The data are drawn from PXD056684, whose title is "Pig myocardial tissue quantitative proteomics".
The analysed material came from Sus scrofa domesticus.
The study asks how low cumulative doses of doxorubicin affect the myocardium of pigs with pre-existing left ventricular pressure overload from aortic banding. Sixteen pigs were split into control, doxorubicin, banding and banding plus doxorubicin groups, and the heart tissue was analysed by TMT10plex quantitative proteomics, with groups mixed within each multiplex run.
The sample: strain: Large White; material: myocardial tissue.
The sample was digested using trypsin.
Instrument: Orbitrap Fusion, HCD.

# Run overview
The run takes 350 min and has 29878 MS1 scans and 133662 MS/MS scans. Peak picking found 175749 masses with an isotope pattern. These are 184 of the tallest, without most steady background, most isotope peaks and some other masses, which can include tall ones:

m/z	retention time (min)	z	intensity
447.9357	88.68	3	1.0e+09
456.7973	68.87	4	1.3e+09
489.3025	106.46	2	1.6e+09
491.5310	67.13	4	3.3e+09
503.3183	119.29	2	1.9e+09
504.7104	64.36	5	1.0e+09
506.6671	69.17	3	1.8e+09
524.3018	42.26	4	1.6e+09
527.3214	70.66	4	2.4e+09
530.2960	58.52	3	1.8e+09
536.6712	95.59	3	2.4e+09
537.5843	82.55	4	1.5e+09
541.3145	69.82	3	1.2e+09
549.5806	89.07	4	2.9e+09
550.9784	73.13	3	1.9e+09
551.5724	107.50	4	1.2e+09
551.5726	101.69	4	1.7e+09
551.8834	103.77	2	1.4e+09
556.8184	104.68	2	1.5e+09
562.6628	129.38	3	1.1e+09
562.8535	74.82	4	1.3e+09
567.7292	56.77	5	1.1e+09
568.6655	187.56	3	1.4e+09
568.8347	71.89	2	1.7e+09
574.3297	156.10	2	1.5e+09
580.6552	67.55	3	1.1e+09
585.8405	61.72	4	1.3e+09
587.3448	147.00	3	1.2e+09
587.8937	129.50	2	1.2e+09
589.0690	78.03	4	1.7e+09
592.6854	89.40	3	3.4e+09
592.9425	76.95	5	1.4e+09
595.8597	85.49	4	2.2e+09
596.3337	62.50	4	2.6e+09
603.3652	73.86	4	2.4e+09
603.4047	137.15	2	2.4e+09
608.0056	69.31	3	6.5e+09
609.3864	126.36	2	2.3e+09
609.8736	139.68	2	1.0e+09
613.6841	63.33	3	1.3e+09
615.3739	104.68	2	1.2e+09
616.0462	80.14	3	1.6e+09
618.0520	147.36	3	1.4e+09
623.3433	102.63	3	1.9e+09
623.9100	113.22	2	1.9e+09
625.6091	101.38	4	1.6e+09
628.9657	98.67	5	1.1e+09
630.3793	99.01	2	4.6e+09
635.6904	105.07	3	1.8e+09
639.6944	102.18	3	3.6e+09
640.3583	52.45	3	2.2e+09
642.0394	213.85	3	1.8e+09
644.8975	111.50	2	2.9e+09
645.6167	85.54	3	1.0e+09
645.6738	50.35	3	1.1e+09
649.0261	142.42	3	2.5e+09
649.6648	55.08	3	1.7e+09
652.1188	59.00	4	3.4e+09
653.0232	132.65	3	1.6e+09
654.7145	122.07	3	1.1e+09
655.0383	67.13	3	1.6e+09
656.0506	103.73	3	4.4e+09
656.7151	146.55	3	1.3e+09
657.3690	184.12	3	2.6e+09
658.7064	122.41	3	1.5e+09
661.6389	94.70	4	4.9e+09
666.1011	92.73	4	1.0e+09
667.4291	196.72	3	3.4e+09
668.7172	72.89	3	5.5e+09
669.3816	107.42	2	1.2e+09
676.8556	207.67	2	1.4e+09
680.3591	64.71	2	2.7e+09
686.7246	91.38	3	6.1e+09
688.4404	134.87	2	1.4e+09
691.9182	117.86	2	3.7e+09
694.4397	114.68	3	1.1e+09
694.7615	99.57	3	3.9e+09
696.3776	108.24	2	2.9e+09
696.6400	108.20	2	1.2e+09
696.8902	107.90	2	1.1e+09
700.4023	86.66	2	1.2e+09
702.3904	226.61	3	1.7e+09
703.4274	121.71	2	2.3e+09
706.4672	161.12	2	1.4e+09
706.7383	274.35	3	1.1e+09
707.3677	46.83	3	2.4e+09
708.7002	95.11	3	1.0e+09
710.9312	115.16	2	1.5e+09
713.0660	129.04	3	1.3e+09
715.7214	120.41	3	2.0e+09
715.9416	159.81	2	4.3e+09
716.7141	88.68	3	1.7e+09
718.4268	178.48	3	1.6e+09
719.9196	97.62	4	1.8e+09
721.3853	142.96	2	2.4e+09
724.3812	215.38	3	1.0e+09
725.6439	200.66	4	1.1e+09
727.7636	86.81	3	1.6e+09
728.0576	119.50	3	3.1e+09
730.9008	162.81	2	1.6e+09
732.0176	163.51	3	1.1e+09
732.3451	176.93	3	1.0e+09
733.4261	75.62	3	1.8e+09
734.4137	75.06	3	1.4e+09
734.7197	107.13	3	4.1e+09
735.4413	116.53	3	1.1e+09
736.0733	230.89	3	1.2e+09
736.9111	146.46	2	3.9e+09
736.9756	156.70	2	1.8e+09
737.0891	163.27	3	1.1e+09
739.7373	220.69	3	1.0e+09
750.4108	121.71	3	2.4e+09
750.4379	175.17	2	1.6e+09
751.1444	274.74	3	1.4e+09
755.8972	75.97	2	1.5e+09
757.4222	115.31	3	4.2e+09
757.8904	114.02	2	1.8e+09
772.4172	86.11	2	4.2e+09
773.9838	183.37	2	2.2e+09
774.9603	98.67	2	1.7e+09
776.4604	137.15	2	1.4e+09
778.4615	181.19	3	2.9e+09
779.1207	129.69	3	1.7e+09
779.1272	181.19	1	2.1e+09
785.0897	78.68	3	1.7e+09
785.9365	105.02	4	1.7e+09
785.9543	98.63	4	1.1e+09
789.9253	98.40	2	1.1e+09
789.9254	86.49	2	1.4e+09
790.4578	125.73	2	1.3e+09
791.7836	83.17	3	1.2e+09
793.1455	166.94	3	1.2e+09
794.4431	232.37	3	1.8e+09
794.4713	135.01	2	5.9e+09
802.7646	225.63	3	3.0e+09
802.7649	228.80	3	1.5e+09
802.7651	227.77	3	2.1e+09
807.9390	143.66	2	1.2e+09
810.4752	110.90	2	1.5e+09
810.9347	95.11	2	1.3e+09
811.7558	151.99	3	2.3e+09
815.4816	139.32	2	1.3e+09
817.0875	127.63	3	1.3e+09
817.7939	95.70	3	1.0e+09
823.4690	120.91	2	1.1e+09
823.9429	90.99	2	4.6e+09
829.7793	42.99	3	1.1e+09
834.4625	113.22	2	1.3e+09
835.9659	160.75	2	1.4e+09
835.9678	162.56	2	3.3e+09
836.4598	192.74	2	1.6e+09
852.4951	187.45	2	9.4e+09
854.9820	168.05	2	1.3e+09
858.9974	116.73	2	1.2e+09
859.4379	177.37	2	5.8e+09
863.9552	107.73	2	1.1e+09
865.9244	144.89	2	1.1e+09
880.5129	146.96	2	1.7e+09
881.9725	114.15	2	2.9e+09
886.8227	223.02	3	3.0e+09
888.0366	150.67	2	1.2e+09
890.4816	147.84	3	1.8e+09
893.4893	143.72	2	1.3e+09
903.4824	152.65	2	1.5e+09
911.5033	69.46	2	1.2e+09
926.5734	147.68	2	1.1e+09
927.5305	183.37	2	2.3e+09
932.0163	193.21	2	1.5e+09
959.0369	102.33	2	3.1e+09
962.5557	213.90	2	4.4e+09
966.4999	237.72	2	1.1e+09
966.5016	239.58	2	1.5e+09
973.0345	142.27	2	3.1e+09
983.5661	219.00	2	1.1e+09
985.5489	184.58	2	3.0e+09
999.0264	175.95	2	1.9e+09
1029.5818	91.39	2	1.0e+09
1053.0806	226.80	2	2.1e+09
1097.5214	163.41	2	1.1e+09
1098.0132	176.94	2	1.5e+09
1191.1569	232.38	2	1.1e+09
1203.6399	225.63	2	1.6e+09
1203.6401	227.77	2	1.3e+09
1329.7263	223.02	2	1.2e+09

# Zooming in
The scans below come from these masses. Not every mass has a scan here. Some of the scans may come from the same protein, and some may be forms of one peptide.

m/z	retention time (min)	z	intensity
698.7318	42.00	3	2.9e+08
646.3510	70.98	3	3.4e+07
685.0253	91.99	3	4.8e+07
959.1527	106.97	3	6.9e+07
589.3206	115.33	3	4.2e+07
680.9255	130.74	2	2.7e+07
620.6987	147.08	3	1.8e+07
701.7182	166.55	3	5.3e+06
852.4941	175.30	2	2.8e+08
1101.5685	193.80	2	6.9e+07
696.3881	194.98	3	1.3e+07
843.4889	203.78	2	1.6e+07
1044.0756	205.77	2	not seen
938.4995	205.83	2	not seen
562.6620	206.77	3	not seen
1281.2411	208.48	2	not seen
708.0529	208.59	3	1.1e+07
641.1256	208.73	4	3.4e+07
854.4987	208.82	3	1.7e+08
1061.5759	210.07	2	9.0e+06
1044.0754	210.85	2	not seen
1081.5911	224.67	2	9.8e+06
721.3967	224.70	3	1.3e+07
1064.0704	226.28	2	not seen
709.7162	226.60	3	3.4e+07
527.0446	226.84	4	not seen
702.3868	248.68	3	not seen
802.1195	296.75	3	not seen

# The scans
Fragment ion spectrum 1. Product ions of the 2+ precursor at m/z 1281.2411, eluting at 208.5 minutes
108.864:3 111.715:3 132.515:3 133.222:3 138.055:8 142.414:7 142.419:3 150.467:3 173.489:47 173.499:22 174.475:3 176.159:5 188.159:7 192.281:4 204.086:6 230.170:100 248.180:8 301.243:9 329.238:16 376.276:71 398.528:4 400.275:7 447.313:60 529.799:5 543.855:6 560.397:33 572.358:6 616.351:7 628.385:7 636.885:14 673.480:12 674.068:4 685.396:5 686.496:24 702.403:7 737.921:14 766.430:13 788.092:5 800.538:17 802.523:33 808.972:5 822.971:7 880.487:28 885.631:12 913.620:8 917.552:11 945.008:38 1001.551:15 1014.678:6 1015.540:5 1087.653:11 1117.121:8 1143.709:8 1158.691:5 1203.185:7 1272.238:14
Match: (+229.16)-VK(+229.16)NLTEEMAGLDEIIAK(+229.16)
Match confidence: near certain
Competing matches: n/a
Source protein: Myosin-7 (MYH7, P79293)
Marked peaks: {"whole tag": 230.170, "a1": 301.243, "b1": 329.238, "y1": 376.276, "y2": 447.313, "y3": 560.397, "y4": 673.480, "b2": 686.496, "b8^2": 702.403, "b9^2": 737.921, "b10^2": 766.430, "b3": 800.538, "y5": 802.523, "b11^2": 822.971, "b12^2": 880.487, "a4": 885.631, "b4": 913.620, "y6": 917.552, "b13^2": 945.008, "b14^2": 1001.551, "b5": 1014.678, "y8": 1087.653, "y16^2": 1117.121, "b6": 1143.709, "y9": 1158.691, "prec-H2O^2": 1272.238}

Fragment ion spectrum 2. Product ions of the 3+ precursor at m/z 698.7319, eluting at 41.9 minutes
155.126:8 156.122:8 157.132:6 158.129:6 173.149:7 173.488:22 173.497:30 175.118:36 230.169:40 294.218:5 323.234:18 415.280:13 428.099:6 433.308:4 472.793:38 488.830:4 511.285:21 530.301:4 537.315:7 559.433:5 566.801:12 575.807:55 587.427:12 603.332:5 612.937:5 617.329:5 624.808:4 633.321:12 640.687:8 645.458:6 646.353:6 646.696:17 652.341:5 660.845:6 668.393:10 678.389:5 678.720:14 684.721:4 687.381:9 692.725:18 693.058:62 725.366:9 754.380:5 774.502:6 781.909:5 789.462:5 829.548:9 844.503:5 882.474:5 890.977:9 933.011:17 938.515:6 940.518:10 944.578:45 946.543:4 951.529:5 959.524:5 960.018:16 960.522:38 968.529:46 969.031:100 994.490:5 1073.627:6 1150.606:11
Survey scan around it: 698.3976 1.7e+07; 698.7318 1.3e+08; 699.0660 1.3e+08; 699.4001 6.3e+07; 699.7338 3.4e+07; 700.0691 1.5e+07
Match: (+229.16)-K(+229.16)LEDEC(+57.02)SELK(+229.16)R
Match confidence: near certain
Competing matches: n/a
Source protein: Myosin-7 (MYH7, P79293)
Marked peaks: {"y1": 175.118, "whole tag": 230.169, "b1^2": 294.218, "y3^2": 323.234, "b3^2": 415.280, "b4^2": 472.793, "y6^2": 511.285, "b5^2": 537.315, "a1": 559.433, "y7-H2O^2": 566.801, "y7^2": 575.807, "b1": 587.427, "b6^2": 617.329, "y8-NH3^2": 624.808, "y8^2": 633.321, "y3": 645.458, "b7^2": 660.845, "prec-H2O^3": 692.725, "prec-NH3^3": 693.058, "b8^2": 725.366, "y10^2": 754.380, "y4": 774.502, "b9^2": 781.909, "b3": 829.548, "y5-NH3": 844.503, "b4": 944.578, "b10-H2O^2": 951.529, "b5": 1073.627, "y7": 1150.606}

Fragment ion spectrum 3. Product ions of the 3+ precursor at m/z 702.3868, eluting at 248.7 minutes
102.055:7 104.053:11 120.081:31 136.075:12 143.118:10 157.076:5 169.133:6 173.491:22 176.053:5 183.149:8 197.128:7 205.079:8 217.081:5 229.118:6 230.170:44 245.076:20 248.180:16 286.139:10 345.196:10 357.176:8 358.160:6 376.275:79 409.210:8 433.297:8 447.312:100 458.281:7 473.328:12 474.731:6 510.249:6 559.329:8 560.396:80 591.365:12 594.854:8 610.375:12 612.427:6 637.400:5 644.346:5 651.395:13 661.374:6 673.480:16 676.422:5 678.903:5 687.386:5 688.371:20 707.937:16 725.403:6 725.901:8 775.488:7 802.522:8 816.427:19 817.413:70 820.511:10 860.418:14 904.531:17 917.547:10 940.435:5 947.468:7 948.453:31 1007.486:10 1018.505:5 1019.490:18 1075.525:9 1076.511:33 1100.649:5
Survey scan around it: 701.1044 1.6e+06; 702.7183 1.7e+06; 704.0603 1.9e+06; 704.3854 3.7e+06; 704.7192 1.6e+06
Relative to scan 1, this peptide measures about 456.33 Da lighter. The peaks in common include scan 1's y1, y2, y3, y4, y5 and y6. Moved by the same mass: scan 1's b6 to 687.386 (b4 here).
Match: (+229.16)-NLTEEMAGLDEIIAK(+229.16)
Match confidence: near certain
Competing matches: n/a
Source protein: Myosin-7 (MYH7, P79293)
Marked peaks: {"immonium E": 102.055, "immonium M": 104.053, "whole tag": 230.170, "int(GLD)": 286.139, "int(AGLD)": 357.176, "int(LDE)": 358.160, "y1": 376.275, "y2": 447.312, "y3": 560.396, "y4": 673.480, "b4": 687.386, "y5": 802.522, "b5": 816.427, "y6": 917.547, "b6": 947.468, "b7": 1018.505, "b8": 1075.525}

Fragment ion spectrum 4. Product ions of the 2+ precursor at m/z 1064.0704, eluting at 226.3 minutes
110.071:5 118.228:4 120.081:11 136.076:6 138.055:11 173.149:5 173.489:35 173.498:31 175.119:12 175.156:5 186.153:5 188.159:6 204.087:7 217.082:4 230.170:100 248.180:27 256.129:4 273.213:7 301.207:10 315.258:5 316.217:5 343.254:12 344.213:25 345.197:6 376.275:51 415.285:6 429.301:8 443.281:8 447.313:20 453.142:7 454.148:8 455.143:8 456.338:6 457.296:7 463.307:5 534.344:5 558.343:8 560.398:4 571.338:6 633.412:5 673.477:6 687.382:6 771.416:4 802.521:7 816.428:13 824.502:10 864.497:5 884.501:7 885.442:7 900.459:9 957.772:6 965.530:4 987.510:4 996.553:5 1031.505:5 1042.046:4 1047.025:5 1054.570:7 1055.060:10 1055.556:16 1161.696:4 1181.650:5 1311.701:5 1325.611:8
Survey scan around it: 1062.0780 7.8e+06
Against scan 3, this peptide measures about 21.99 Da heavier. Shared peaks include scan 3's b4, b5, y1, y2, y3, y4 and y5.
Match: (+229.16)-NLTEEMAGLDEIIAK(+229.16) plus a sodium ion in place of a proton (+21.982 Da), site not determined
Match confidence: very likely
Competing matches: n/a
Source protein: Myosin-7 (MYH7, P79293)
Marked peaks: {"whole tag": 230.170, "a1": 316.217, "b1": 344.213, "y1": 376.275, "a2": 429.301, "y2": 447.313, "b2": 457.296, "b3": 558.343, "y3": 560.398, "y4": 673.477, "b4": 687.382, "y5": 802.521, "b5": 816.428, "prec-H2O^2": 1055.060, "prec-NH3^2": 1055.556, "y10": 1311.701, "b10": 1325.611}

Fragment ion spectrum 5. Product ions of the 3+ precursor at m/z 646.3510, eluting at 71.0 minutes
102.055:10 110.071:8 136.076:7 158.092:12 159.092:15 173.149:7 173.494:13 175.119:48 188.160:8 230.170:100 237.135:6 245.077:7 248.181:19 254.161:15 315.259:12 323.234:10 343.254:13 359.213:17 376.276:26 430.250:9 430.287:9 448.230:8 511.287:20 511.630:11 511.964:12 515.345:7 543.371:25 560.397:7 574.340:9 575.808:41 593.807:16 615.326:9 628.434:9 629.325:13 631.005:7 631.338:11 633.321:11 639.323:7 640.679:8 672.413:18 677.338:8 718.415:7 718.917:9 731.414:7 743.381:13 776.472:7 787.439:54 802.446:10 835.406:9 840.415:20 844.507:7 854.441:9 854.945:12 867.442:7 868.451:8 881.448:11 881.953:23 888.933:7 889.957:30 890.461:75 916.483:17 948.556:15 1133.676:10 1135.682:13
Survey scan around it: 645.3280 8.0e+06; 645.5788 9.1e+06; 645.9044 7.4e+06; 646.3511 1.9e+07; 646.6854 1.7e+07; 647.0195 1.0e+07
Relative to scan 2, this peptide measures about 157.14 Da lighter. Shared peaks include scan 2's y1, y3^2, y6^2, y7^2 and y8^2. Moved by the same mass: scan 2's b1 to 430.287, b3 to 672.413, b4 to 787.439, b5 to 916.483.
Match: (+229.16)-K(+72.02)LEDEC(+57.02)SELK(+229.16)R
Match confidence: likely
Competing matches: n/a
Source protein: Myosin-7 (MYH7, P79293), if the peptide is right
Marked peaks: {"immonium E": 102.055, "y1-NH3": 158.092, "y1": 175.119, "whole tag": 230.170, "y3^2": 323.234, "b1": 430.287, "y6^2": 511.287, "y2-NH3": 515.345, "b2": 543.371, "y7^2": 575.808, "y3-NH3": 628.434, "y8^2": 633.321, "prec-NH3^3": 640.679, "b3": 672.413, "b4": 787.439, "y5-NH3": 844.507, "b5": 916.483}

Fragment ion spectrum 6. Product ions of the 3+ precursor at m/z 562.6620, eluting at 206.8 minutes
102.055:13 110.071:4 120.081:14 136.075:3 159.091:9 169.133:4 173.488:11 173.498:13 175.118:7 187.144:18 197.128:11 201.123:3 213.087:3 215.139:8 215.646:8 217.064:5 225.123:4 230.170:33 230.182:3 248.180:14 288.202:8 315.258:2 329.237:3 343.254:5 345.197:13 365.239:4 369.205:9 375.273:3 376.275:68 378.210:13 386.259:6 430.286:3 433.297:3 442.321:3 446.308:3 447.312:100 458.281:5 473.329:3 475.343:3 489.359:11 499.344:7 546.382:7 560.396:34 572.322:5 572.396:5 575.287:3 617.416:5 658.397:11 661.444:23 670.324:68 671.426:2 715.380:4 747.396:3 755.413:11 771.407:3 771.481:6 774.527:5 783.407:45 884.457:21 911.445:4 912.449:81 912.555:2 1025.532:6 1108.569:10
Match: (+229.16)-DID(-18.01)DLELTLAK(+229.16)
Match confidence: toss-up
Competing matches: (+229.16)-DIDD(-18.01)LELTLAK(+229.16), toss-up
The peaks do not settle the modification site.
Source protein: Myosin-7 (MYH7, P79293) (or a close relative)
Marked peaks (best match): {"immonium E": 102.055, "int(LT-CO)": 187.144, "int(LT-H2O)": 197.128, "int(LT)": 215.139, "y2-NH3^2": 215.646, "whole tag": 230.170, "b1": 345.197, "y1": 376.275, "a2": 430.286, "y2": 447.312, "b2": 458.281, "y3": 560.396, "y4": 661.444, "b4": 670.324, "a5": 755.413, "y5": 774.527, "b5": 783.407, "a6": 884.457, "b6": 912.449, "b7": 1025.532, "b8-H2O": 1108.569}

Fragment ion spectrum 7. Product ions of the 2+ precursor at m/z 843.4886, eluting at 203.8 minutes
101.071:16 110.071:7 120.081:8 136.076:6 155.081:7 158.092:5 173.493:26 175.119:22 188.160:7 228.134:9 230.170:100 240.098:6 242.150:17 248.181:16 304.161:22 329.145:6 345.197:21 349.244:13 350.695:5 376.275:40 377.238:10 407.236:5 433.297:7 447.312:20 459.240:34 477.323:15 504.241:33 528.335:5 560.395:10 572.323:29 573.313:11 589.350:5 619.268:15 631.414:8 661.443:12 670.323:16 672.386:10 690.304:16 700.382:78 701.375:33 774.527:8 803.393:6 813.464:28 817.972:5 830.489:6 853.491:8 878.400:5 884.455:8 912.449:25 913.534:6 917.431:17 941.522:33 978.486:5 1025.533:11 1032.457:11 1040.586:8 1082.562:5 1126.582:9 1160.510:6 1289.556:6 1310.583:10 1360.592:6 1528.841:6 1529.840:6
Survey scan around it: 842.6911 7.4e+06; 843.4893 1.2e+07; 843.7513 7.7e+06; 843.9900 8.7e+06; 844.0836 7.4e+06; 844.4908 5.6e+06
Match: (+229.16)-DIDD(-18.01)LELTLAK(+229.16)
Match confidence: likely
Competing matches: (+229.16)-DID(-18.01)DLELTLAK(+229.16), long shot
The peaks do not settle the modification site.
Source protein: Myosin-7 (MYH7, P79293) (or a close relative)
Marked peaks (best match): {"whole tag": 230.170, "b1": 345.197, "y1": 376.275, "y2": 447.312, "y3": 560.395, "y4": 661.443, "b4": 670.323, "y5": 774.527, "a6": 884.455, "b6": 912.449, "b7": 1025.533, "b8": 1126.582}

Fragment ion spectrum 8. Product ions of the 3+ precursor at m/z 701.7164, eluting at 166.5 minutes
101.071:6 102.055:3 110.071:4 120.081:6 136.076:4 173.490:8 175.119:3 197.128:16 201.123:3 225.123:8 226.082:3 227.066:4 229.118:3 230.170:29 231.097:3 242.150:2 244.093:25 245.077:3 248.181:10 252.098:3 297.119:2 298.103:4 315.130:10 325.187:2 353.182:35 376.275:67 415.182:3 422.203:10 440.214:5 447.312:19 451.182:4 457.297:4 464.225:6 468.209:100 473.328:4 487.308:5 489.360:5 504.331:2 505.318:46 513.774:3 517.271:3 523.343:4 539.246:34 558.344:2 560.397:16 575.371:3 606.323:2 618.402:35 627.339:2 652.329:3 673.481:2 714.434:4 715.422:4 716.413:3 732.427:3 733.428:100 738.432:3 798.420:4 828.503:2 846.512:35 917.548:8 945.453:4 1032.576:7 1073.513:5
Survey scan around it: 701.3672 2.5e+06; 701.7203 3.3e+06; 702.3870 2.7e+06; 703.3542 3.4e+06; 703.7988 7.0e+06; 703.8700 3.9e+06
Match: (+229.16)-NLTE(-18.01)EM(+15.99)AGLDEIIAK(+229.16)
Match confidence: toss-up
Competing matches: (+229.16)-NLTEE(-18.01)M(+15.99)AGLDEIIAK(+229.16), toss-up
The peaks do not settle the modification site.
Source protein: Myosin-7 (MYH7, P79293)
Marked peaks (best match): {"immonium E": 102.055, "whole tag": 230.170, "y1": 376.275, "y2": 447.312, "b2": 457.297, "b3": 558.344, "y3": 560.397, "y4": 673.481, "b5": 798.420, "y6": 917.548, "b6": 945.453, "b8": 1073.513}

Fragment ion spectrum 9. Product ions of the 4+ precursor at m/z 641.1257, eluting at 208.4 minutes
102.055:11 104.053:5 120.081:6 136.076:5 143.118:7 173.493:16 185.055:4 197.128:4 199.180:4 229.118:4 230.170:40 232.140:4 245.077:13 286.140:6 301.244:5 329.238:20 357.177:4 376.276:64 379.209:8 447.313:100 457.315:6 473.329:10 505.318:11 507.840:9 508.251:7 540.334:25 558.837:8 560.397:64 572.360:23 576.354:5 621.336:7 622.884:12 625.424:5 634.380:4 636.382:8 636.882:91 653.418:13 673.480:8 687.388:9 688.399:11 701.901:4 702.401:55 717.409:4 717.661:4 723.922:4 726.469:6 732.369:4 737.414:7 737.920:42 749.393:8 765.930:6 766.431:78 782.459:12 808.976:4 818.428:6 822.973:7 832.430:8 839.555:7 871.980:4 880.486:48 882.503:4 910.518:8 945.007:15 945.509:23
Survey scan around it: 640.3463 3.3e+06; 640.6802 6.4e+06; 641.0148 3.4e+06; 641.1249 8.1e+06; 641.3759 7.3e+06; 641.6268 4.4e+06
Same neutral mass as scan 1, in a different charge state and at about the same time. The peaks in common include that scan's b10^2, b11^2, b12^2, b13^2, y1, y2, y3 and y4.
Match: (+229.16)-VK(+229.16)NLTEEMAGLDEIIAK(+229.16)
Match confidence: near certain
Competing matches: n/a
Source protein: Myosin-7 (MYH7, P79293)
Marked peaks: {"immonium E": 102.055, "immonium M": 104.053, "int(LD)": 229.118, "whole tag": 230.170, "int(DE)": 245.077, "int(GLD)": 286.140, "a1": 301.244, "b1": 329.238, "int(AGLD)": 357.177, "y1": 376.276, "y2": 447.313, "b4^2": 457.315, "b5^2": 507.840, "y3": 560.397, "b6^2": 572.360, "b7^2": 636.882, "y4": 673.480, "b8^2": 702.401, "b9^2": 737.920, "b10^2": 766.431, "b11^2": 822.973, "b12-NH3^2": 871.980, "b12^2": 880.486, "b13^2": 945.007, "b13^2+i": 945.509}

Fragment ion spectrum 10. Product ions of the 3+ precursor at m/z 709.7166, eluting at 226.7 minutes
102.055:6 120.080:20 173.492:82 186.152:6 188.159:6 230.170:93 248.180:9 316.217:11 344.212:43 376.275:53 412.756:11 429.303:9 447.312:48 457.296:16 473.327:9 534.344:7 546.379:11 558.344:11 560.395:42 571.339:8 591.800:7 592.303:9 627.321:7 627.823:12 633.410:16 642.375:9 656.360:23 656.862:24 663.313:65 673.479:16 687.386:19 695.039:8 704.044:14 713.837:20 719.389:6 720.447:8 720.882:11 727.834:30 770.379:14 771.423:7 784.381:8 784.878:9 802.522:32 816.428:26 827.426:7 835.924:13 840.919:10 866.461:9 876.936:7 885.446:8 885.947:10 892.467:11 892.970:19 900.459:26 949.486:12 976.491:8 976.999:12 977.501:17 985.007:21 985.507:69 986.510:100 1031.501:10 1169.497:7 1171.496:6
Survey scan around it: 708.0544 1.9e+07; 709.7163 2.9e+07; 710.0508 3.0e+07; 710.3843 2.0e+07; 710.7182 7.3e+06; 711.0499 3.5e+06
Same neutral mass as scan 4, at another charge and at about the same time. Shared peaks include that scan's b3, b4, b5, y1, y2, y3, y4 and y5.
Match: (+229.16)-NLTEEMAGLDEIIAK(+229.16) with a sodium ion in place of a proton (+21.982 Da); the site is not settled
Match confidence: very likely
Competing matches: n/a
Source protein: Myosin-7 (MYH7, P79293)
Marked peaks: {"immonium E": 102.055, "whole tag": 230.170, "a1": 316.217, "b1": 344.212, "y1": 376.275, "a2": 429.303, "y2": 447.312, "b2": 457.296, "b3": 558.344, "y3": 560.395, "y10^2": 656.360, "y10^2+i": 656.862, "y4": 673.479, "b4": 687.386, "prec-NH3^3": 704.044, "y11^2": 720.882, "y5": 802.522, "b5": 816.428, "y13^2": 835.924, "y14^2": 892.467, "y14^2+i": 892.970}

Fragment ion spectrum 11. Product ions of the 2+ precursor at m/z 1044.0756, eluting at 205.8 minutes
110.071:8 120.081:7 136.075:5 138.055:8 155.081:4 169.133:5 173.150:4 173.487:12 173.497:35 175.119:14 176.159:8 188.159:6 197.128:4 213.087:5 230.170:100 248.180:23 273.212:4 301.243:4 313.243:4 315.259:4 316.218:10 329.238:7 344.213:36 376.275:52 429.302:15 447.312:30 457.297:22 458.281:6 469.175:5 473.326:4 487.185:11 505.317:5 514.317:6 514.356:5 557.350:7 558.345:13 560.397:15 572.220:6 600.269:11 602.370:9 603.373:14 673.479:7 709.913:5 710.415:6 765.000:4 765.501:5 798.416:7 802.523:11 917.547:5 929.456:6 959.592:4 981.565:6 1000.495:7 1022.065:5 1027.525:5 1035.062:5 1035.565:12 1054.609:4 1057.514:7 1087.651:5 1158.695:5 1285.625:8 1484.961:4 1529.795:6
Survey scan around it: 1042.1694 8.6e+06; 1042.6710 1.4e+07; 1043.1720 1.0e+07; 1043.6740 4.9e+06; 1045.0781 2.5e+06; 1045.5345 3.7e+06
Match: (+229.16)-NLTE(-18.01)EMAGLDEIIAK(+229.16)
Match confidence: toss-up
Competing matches: (+229.16)-NLTEE(-18.01)MAGLDEIIAK(+229.16), toss-up
The peaks do not settle the modification site.
Source protein: Myosin-7 (MYH7, P79293)
Marked peaks (best match): {"int(TE(-18.01))": 213.087, "whole tag": 230.170, "a1": 316.218, "b1": 344.213, "y1": 376.275, "a2": 429.302, "y2": 447.312, "b2": 457.297, "b3": 558.345, "y3": 560.397, "y4": 673.479, "b5": 798.416, "y5": 802.523, "y6": 917.547, "b6": 929.456, "b7": 1000.495, "prec-H2O^2": 1035.062, "prec-NH3^2": 1035.565, "b8": 1057.514, "y8": 1087.651, "y9": 1158.695, "b10": 1285.625, "y12": 1529.795}

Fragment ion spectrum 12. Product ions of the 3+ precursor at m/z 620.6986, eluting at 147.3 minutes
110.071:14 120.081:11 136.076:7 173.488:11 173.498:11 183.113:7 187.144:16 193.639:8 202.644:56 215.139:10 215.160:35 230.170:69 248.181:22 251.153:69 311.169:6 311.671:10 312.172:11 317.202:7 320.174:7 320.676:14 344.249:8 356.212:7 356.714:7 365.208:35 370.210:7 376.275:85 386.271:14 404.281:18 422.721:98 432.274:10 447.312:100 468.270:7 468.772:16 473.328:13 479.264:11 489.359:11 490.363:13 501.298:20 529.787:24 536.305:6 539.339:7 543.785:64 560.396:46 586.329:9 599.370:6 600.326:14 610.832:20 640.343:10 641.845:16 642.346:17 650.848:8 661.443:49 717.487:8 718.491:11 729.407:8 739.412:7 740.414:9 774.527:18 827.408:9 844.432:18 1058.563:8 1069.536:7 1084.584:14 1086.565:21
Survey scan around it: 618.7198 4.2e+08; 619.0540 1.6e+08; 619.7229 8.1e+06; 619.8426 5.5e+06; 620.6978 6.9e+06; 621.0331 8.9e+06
Match: (+229.16)-RDIDDLELTLAK(+229.16)
Match confidence: near certain
Competing matches: n/a
Source protein: Myosin-7 (MYH7, P79293)
Marked peaks: {"int(LT-CO)": 187.144, "b1^2": 193.639, "int(LT)": 215.139, "whole tag": 230.170, "b2^2": 251.153, "b4^2": 365.208, "y1": 376.275, "b1": 386.271, "b5^2": 422.721, "y2": 447.312, "b6^2": 479.264, "b2": 501.298, "b7^2": 543.785, "y3": 560.396, "b8^2": 600.326, "b9-H2O^2": 641.845, "b9-H2O^2+i": 642.346, "b9^2": 650.848, "y4": 661.443, "b4": 729.407, "y5": 774.527, "b5-NH3": 827.408, "b5": 844.432, "a7": 1058.563, "b7-NH3": 1069.536, "b7": 1086.565}

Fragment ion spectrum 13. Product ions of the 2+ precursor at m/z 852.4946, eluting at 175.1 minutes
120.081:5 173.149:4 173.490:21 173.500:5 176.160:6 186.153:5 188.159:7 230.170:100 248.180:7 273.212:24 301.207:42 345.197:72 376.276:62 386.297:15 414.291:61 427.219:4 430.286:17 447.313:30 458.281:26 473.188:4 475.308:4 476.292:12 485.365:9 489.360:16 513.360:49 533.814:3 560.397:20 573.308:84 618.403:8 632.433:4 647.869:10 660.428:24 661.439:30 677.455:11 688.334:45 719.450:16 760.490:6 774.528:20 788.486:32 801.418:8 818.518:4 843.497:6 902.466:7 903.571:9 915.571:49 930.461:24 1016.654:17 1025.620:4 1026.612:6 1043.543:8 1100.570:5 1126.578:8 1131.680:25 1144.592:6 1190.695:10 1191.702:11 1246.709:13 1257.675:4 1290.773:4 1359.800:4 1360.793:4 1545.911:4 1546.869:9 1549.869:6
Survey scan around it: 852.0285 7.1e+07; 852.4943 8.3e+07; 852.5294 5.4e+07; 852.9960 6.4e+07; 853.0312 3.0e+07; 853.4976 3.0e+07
Compared with scan 12, the neutral mass is about 156.10 Da lighter. Shared peaks include scan 12's y1, y2, y3, y4 and y5. Shifted by that mass: that scan's b2 to 345.197 (b1 here), b4 to 573.308 (b3 here), b5 to 688.334 (b4 here), b7 to 930.461 (b6 here).
Match: (+229.16)-DIDDLELTLAK(+229.16)
Match confidence: near certain
Competing matches: n/a
Source protein: Myosin-7 (MYH7, P79293) (or a close relative)
Marked peaks: {"whole tag": 230.170, "b1": 345.197, "y1": 376.276, "a2": 430.286, "y2": 447.313, "b2": 458.281, "int(DDLE)": 473.188, "y3": 560.397, "b3": 573.308, "y4": 661.439, "b4": 688.334, "y5": 774.528, "b5": 801.418, "prec-H2O^2": 843.497, "a6": 902.466, "y6": 903.571, "b6": 930.461, "y7": 1016.654, "b7": 1043.543, "b8-H2O": 1126.578, "y8": 1131.680, "b8": 1144.592, "y9": 1246.709, "b9": 1257.675, "y10": 1359.800, "y10+i": 1360.793}
Another precursor seems to contribute: (+229.16)-ALVFQPVTELK(+229.16)/2 at m/z 852.03, with b2 414.291, y2 489.360, b3 513.360, y3 618.403, b4 660.428, y4 719.450, b5 788.486, y5 818.518, y6 915.571, y8 1190.695

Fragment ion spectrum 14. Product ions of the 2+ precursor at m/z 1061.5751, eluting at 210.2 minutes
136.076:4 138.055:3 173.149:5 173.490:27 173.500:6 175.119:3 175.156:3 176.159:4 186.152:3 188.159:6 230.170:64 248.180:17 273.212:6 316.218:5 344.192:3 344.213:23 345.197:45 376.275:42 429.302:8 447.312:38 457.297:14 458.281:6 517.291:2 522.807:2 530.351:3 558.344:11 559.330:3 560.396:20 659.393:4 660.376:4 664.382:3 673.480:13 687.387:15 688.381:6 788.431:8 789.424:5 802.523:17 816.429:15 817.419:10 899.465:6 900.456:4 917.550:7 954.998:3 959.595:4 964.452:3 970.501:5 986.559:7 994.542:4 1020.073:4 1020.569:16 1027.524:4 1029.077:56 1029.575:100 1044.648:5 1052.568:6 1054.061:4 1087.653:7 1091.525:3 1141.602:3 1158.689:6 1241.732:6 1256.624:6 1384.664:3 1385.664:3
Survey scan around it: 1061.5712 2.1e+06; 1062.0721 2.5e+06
Match: (+229.16)-NLTEEM(+15.99)AGLDEIIAK(+229.16) picked at isotope +1
Match confidence: very likely
Competing matches: n/a
Source protein: Myosin-7 (MYH7, P79293)
Marked peaks: {"whole tag": 230.170, "a1": 316.218, "b1": 344.213, "y1": 376.275, "a2": 429.302, "y2": 447.312, "b2": 457.297, "a3": 530.351, "b3": 558.344, "y3": 560.396, "a4": 659.393, "y4": 673.480, "b4": 687.387, "a5": 788.431, "y5": 802.523, "b5": 816.429, "b6-CH4SO": 899.465, "y6": 917.550, "b7-CH4SO": 970.501, "b8-CH4SO": 1027.524, "prec-CH4SO^2": 1029.077, "prec-CH4SO^2+i": 1029.575, "prec-NH3^2": 1052.568, "y8": 1087.653, "b8": 1091.525, "y9": 1158.689, "y10-CH4SO": 1241.732}

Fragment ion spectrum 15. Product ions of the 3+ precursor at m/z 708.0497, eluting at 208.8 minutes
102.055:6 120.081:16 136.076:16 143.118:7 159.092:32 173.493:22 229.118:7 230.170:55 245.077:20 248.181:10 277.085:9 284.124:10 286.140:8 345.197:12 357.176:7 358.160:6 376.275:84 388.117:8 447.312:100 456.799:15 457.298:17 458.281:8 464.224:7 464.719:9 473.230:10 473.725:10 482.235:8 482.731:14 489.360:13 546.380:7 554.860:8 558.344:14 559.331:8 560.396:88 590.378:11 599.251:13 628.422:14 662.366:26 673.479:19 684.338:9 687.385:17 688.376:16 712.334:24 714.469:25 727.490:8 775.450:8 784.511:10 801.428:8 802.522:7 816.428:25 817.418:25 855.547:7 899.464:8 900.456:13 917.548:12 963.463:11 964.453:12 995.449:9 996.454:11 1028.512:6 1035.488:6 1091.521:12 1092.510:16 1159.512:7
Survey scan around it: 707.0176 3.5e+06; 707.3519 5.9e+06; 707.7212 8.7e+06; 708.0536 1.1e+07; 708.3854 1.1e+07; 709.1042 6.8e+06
Compared with scan 3, the neutral mass is about 16.99 Da heavier. Shared peaks include scan 3's y1, y2, y3, y4, y5 and y6. Moved by the same mass: that scan's b6 to 964.453, b7 to 1035.488, b8 to 1092.510.
Match: (+229.16)-N(+0.98)LTEEM(+15.99)AGLDEIIAK(+229.16)
Match confidence: near certain
Competing matches: n/a
Source protein: Myosin-7 (MYH7, P79293)
Marked peaks: {"immonium E": 102.055, "whole tag": 230.170, "int(GLD)": 286.140, "b1": 345.197, "int(AGLD)": 357.176, "int(LDE)": 358.160, "y1": 376.275, "y2": 447.312, "b2": 458.281, "b3": 559.331, "y3": 560.396, "y4": 673.479, "b4": 688.376, "y5-H2O": 784.511, "y5": 802.522, "b5": 817.418, "b6-CH4SO": 900.456, "y6": 917.548, "b6": 964.453, "b8-CH4SO": 1028.512, "b7": 1035.488, "b8": 1092.510}

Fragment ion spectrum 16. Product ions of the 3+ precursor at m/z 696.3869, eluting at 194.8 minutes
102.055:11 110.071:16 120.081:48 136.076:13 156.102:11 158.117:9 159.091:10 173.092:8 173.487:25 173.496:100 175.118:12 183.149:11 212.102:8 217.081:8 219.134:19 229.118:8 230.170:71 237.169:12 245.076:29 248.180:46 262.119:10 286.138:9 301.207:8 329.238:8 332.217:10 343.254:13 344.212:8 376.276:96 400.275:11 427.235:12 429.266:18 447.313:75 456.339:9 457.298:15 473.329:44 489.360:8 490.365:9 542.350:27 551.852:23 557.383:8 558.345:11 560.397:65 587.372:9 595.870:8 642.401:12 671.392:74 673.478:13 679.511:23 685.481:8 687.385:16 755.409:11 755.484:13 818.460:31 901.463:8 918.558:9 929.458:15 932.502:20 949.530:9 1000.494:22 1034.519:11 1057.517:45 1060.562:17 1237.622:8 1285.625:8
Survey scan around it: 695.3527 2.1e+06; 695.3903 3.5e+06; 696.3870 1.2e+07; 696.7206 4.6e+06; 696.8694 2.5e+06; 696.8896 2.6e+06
Relative to scan 3, this peptide measures about 18.00 Da lighter. Recurring here: that scan's b4, y1, y2, y3 and y4. Moved by the same mass: scan 3's b6 to 929.458, b7 to 1000.494, b8 to 1057.517.
Match: (+229.16)-NLTEE(-18.01)MAGLDEIIAK(+229.16)
Match confidence: very likely
Competing matches: n/a
Source protein: Myosin-7 (MYH7, P79293)
Marked peaks: {"immonium E": 102.055, "whole tag": 230.170, "int(GLD)": 286.138, "b1": 344.212, "y1": 376.276, "y2": 447.313, "b2": 457.298, "b3": 558.345, "y3": 560.397, "y4": 673.478, "b4": 687.385, "a6": 901.463, "b6": 929.458, "b7": 1000.494, "b8": 1057.517, "b10": 1285.625}

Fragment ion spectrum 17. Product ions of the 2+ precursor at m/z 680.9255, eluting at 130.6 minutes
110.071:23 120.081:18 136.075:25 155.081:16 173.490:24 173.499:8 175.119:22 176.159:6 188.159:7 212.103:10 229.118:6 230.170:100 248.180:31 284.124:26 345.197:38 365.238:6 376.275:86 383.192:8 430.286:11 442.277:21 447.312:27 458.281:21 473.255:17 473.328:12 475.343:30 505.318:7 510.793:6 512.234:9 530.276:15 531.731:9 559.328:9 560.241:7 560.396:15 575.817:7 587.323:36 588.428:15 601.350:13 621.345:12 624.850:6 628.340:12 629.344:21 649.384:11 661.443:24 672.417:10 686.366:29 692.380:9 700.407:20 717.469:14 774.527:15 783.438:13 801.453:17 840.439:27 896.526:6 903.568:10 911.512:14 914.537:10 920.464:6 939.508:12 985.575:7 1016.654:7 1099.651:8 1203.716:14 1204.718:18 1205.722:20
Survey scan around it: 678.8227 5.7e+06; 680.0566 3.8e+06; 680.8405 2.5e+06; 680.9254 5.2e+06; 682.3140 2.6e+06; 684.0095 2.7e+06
Relative to scan 13, this peptide measures about 343.14 Da lighter. Recurring here: scan 13's b2, y1, y2, y3, y4, y5, y6 and y7. Shifted by that mass: that scan's b6 to 587.323 (b3 here), b7 to 700.407 (b4 here), b8 to 801.453 (b5 here), b9 to 914.537 (b6 here).
Match: (+229.16)-DLELTLAK(+229.16)
Match confidence: near certain
Competing matches: n/a
Source protein: Myosin-7 (MYH7, P79293) (or a close relative)
Marked peaks: {"whole tag": 230.170, "b1": 345.197, "y1": 376.275, "a2": 430.286, "y2": 447.312, "b2": 458.281, "a3": 559.328, "y3": 560.396, "b3": 587.323, "y4": 661.443, "prec-NH3^2": 672.417, "b4": 700.407, "y5": 774.527, "b5-H2O": 783.438, "b5": 801.453, "b6-H2O": 896.526, "y6": 903.568, "b6": 914.537, "b7": 985.575, "y7": 1016.654}

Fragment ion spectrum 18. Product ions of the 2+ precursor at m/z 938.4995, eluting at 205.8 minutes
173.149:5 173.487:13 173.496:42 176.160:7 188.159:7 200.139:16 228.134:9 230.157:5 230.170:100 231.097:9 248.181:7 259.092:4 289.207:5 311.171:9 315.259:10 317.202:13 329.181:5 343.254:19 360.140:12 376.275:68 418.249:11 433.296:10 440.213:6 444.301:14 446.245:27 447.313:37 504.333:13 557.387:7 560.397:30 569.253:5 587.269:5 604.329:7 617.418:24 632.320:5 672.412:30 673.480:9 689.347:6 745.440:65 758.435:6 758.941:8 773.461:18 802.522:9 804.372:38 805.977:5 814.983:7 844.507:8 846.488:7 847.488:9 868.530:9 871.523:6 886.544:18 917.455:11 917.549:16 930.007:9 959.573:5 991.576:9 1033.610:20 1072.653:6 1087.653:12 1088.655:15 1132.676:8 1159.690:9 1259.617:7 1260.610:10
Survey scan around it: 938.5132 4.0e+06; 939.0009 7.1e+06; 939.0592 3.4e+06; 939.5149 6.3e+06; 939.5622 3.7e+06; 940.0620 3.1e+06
Compared with scan 3, the neutral mass is about 229.15 Da lighter. Recurring here: that scan's y1, y2, y3, y4, y5 and y6. Shifted by that mass: that scan's b5 to 587.269.
Match: NLTEEMAGLDEIIAK(+229.16)
Match confidence: near certain
Competing matches: n/a
Source protein: Myosin-7 (MYH7, P79293)
Marked peaks: {"a2": 200.139, "b2": 228.134, "whole tag": 230.170, "b3-H2O": 311.171, "b3": 329.181, "int(TEE)": 360.140, "y1": 376.275, "b4-H2O": 440.213, "y2": 447.313, "y3": 560.397, "b5-H2O": 569.253, "b5": 587.269, "y4": 673.480, "y5": 802.522, "y6": 917.549, "y8": 1087.653, "y8+i": 1088.655}

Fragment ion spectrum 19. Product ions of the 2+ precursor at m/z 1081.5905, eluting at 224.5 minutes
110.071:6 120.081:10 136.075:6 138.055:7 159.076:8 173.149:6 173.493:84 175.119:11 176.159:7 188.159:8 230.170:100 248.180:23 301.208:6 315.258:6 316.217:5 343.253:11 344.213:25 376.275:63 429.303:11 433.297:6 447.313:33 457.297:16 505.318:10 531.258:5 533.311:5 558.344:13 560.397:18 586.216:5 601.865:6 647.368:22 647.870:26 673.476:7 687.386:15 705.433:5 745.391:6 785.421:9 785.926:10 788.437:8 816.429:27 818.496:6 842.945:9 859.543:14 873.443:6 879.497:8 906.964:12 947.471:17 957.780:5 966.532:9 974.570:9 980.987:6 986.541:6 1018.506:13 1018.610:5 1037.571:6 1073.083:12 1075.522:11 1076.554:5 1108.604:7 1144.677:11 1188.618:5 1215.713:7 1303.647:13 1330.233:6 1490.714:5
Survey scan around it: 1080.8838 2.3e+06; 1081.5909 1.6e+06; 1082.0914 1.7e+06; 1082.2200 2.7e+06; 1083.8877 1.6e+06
Against scan 3, this peptide measures about 57.03 Da heavier. Shared peaks include scan 3's b5, b6, b7, b8, y1, y2, y3 and y4. Moved by the same mass: that scan's y5 to 859.543, y6 to 974.570.
Match: (+229.16)-NLTEEMAGLDE(+57.02)IIAK(+229.16)
Match confidence: very likely
Competing matches: n/a
Source protein: Myosin-7 (MYH7, P79293)
Marked peaks: {"whole tag": 230.170, "a1": 316.217, "b1": 344.213, "y1": 376.275, "a2": 429.303, "y2": 447.313, "b2": 457.297, "b3": 558.344, "y3": 560.397, "y4": 673.476, "b4": 687.386, "a5": 788.437, "b5": 816.429, "y5": 859.543, "b6": 947.471, "y6": 974.570, "b7": 1018.506, "prec-NH3^2": 1073.083, "b8": 1075.522, "y8": 1144.677, "b9": 1188.618, "y9": 1215.713, "b10": 1303.647}

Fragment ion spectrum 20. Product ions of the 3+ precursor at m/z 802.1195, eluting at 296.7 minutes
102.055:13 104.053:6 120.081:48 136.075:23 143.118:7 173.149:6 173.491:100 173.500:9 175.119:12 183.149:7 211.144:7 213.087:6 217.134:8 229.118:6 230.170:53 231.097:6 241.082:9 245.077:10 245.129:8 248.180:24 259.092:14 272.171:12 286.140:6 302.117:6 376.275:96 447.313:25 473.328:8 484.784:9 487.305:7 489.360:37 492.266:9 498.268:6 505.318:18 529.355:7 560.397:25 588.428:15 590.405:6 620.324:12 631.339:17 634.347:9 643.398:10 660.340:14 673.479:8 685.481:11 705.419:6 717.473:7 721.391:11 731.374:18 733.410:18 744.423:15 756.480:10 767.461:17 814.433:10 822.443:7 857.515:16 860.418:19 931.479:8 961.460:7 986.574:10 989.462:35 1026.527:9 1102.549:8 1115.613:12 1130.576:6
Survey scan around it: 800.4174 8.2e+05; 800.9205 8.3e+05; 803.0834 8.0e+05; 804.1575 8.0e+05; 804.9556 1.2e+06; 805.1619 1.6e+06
Relative to scan 1, this peptide measures about 157.13 Da lighter. Shared peaks include scan 1's y1, y2, y3 and y4. Shifted by that mass: scan 1's b2 to 529.355, b3 to 643.398, b4 to 756.480, b6 to 986.574.
Match: (+229.16)-VK(+72.02)NLTEEMAGLDEIIAK(+229.16)
Match confidence: likely
Competing matches: n/a
Source protein: Myosin-7 (MYH7, P79293), if the peptide is right
Marked peaks: {"immonium E": 102.055, "immonium M": 104.053, "whole tag": 230.170, "int(GLD)": 286.140, "y1": 376.275, "y2": 447.313, "b6-H2O^2": 484.784, "b2": 529.355, "y3": 560.397, "b3": 643.398, "y4": 673.479, "b4": 756.480, "b6": 986.574, "b7": 1115.613}

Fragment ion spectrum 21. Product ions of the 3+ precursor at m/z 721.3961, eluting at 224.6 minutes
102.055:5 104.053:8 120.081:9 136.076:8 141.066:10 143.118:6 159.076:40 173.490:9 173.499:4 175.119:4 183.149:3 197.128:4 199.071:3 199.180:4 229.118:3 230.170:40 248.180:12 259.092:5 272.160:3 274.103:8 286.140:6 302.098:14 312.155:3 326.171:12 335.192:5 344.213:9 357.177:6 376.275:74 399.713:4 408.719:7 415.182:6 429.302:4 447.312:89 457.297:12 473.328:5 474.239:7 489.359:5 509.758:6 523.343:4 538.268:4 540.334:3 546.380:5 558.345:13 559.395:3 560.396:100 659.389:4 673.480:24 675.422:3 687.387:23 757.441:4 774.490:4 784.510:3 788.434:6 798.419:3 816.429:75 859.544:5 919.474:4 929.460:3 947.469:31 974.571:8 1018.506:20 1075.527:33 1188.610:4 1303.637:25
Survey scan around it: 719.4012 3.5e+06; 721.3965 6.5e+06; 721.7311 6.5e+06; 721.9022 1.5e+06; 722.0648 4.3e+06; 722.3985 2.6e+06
Same neutral mass as scan 19, in a different charge state and at about the same time. Recurring here: that scan's b9, b10, y1, y2, y3, y4, y5 and y6.
Match: (+229.16)-NLTEEMAGLDE(+57.02)IIAK(+229.16)
Match confidence: very likely
Competing matches: n/a
Source protein: Myosin-7 (MYH7, P79293)
Marked peaks: {"immonium E": 102.055, "immonium M": 104.053, "int(LD)": 229.118, "whole tag": 230.170, "int(EE)": 259.092, "int(DE(+57.02)-CO)": 274.103, "int(GLD)": 286.140, "int(DE(+57.02))": 302.098, "b1": 344.213, "int(AGLD)": 357.177, "y1": 376.275, "int(LDE(+57.02))": 415.182, "a2": 429.302, "y2": 447.312, "b2": 457.297, "b3-H2O": 540.334, "b3": 558.345, "y3": 560.396, "a4": 659.389, "y4": 673.480, "b4": 687.387, "a5": 788.434, "b5-H2O": 798.419, "b5": 816.429, "y5": 859.544, "a6": 919.474, "b6-H2O": 929.460, "b6": 947.469, "y6": 974.571, "b7": 1018.506, "b8": 1075.527, "b9": 1188.610, "b10": 1303.637}

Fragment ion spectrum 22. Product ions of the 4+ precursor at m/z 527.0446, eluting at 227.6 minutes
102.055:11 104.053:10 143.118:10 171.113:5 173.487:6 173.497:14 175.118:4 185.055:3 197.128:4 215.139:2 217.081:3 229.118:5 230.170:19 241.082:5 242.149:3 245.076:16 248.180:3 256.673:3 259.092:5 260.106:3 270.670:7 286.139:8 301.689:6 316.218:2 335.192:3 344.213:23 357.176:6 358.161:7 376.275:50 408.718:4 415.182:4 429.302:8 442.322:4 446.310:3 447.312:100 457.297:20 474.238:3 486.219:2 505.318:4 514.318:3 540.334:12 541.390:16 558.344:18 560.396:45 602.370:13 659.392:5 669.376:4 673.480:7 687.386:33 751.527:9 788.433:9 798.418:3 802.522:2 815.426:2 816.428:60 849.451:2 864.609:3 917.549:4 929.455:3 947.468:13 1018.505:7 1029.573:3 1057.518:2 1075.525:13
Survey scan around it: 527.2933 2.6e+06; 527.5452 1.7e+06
Same neutral mass as scan 3, in a different charge state, but 21 min earlier. Recurring here: scan 3's b7, b8, y1, y2, y3, y4, y5 and y6.
Match: (+229.16)-NLTEEMAGLDEIIAK(+229.16)
Match confidence: near certain
Competing matches: n/a
Source protein: Myosin-7 (MYH7, P79293)
Marked peaks: {"immonium E": 102.055, "immonium M": 104.053, "int(GL-CO)": 143.118, "int(GL)": 171.113, "int(LT-H2O)": 197.128, "int(LT)": 215.139, "int(DE-CO)": 217.081, "int(LD)": 229.118, "whole tag": 230.170, "int(EE-H2O)": 241.082, "int(AGL)": 242.149, "int(DE)": 245.076, "int(EE)": 259.092, "int(MAG)": 260.106, "int(GLD)": 286.139, "a1": 316.218, "b1": 344.213, "int(AGLD)": 357.176, "int(LDE)": 358.161, "y1": 376.275, "int(GLDE)": 415.182, "a2": 429.302, "y2": 447.312, "b2": 457.297, "b3-H2O": 540.334, "b3": 558.344, "y3": 560.396, "a4": 659.392, "b4-H2O": 669.376, "y4": 673.480, "b4": 687.386, "a5": 788.433, "b5-H2O": 798.418, "y5": 802.522, "b5": 816.428, "y6": 917.549, "b6-H2O": 929.455, "b6": 947.468, "b7": 1018.505, "b8-H2O": 1057.518, "b8": 1075.525}

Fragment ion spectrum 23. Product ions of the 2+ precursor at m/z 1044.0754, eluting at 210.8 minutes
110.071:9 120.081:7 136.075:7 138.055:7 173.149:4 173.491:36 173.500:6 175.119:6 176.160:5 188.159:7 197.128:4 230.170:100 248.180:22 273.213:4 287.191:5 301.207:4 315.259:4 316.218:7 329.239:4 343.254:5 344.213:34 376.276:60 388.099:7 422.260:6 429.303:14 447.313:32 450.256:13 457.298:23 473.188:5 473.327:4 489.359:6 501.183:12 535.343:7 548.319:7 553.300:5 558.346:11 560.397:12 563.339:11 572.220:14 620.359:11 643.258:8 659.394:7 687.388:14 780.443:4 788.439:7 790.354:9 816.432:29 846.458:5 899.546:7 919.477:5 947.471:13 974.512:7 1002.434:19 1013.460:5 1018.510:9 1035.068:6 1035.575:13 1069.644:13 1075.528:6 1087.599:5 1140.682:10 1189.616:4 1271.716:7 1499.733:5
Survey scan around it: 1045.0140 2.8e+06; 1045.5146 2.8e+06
The same neutral mass as scan 16, in a different charge state, but 16 min later. A modification may sit on another residue here, which would move the fragments between the two sites. Shared peaks include that scan's b1, b2, b3, b4, y1, y2 and y3.
Match: (+229.16)-NLTEEMAGLD(-18.01)EIIAK(+229.16)
Match confidence: toss-up
Competing matches: (+229.16)-NLTEEMAGLDE(-18.01)IIAK(+229.16), long shot
The peaks do not settle the modification site.
Source protein: Myosin-7 (MYH7, P79293)
Marked peaks (best match): {"whole tag": 230.170, "a1": 316.218, "b1": 344.213, "y1": 376.276, "a2": 429.303, "y2": 447.313, "b2": 457.298, "b3": 558.346, "y3": 560.397, "a4": 659.394, "b4": 687.388, "a5": 788.439, "b5": 816.432, "y6": 899.546, "a6": 919.477, "b6": 947.471, "b7": 1018.510, "prec-H2O^2": 1035.068, "prec-H2O^2+i": 1035.575, "y8": 1069.644, "b8": 1075.528, "y9": 1140.682, "y10": 1271.716}

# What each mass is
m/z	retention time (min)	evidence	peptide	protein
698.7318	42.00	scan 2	(+229.16)-K(+229.16)LEDEC(+57.02)SELK(+229.16)R	MYH7
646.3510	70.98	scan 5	(+229.16)-K(+72.02)LEDEC(+57.02)SELK(+229.16)R (uncertain)	MYH7, if the peptide is right
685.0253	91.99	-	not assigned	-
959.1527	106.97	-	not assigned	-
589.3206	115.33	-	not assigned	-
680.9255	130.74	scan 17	(+229.16)-DLELTLAK(+229.16)	MYH7 (or a close relative)
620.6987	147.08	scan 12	(+229.16)-RDIDDLELTLAK(+229.16)	MYH7
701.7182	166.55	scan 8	(+229.16)-NLTE(-18.01)EM(+15.99)AGLDEIIAK(+229.16) (site uncertain)	MYH7
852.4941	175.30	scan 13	(+229.16)-DIDDLELTLAK(+229.16)	MYH7 (or a close relative)
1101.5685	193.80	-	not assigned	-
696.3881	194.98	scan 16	(+229.16)-NLTEE(-18.01)MAGLDEIIAK(+229.16)	MYH7
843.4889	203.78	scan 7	(+229.16)-DIDD(-18.01)LELTLAK(+229.16) (site uncertain)	MYH7 (or a close relative)
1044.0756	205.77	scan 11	(+229.16)-NLTE(-18.01)EMAGLDEIIAK(+229.16) (site uncertain)	MYH7
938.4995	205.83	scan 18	NLTEEMAGLDEIIAK(+229.16)	MYH7
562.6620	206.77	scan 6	(+229.16)-DID(-18.01)DLELTLAK(+229.16) (site uncertain)	MYH7 (or a close relative)
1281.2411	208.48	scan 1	(+229.16)-VK(+229.16)NLTEEMAGLDEIIAK(+229.16)	MYH7
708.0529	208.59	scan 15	(+229.16)-N(+0.98)LTEEM(+15.99)AGLDEIIAK(+229.16)	MYH7
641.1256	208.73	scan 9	(+229.16)-VK(+229.16)NLTEEMAGLDEIIAK(+229.16)	MYH7
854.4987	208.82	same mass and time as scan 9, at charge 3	(+229.16)-VK(+229.16)NLTEEMAGLDEIIAK(+229.16)	MYH7
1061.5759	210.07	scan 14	(+229.16)-NLTEEM(+15.99)AGLDEIIAK(+229.16) picked at isotope +1	MYH7
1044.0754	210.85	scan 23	(+229.16)-NLTEEMAGLD(-18.01)EIIAK(+229.16) (site uncertain)	MYH7
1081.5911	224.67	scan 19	(+229.16)-NLTEEMAGLDE(+57.02)IIAK(+229.16)	MYH7
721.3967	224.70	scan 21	(+229.16)-NLTEEMAGLDE(+57.02)IIAK(+229.16)	MYH7
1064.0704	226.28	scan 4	(+229.16)-NLTEEMAGLDEIIAK(+229.16) with a sodium ion in place of a proton (+21.982 Da); the site is not settled	MYH7
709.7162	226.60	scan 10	(+229.16)-NLTEEMAGLDEIIAK(+229.16) with a sodium ion in place of a proton (+21.982 Da); the site is not settled	MYH7
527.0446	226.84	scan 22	(+229.16)-NLTEEMAGLDEIIAK(+229.16)	MYH7
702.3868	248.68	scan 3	(+229.16)-NLTEEMAGLDEIIAK(+229.16)	MYH7
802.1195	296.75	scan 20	(+229.16)-VK(+72.02)NLTEEMAGLDEIIAK(+229.16) (uncertain)	MYH7, if the peptide is right

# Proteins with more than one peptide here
- Scans 1, 2, 3, 4, 6, 7, 8, 9, 10, 11, 12, 13, 14, 15, 16, 17, 18, 19, 21, 22 and 23: 6 peptides of Myosin-7 (MYH7, P79293). These scans cover residues 942-963 and 975-991 of its 1935 residues. 2 of the peptides could also come from a close relative. Scans 5 and 20 may belong here too.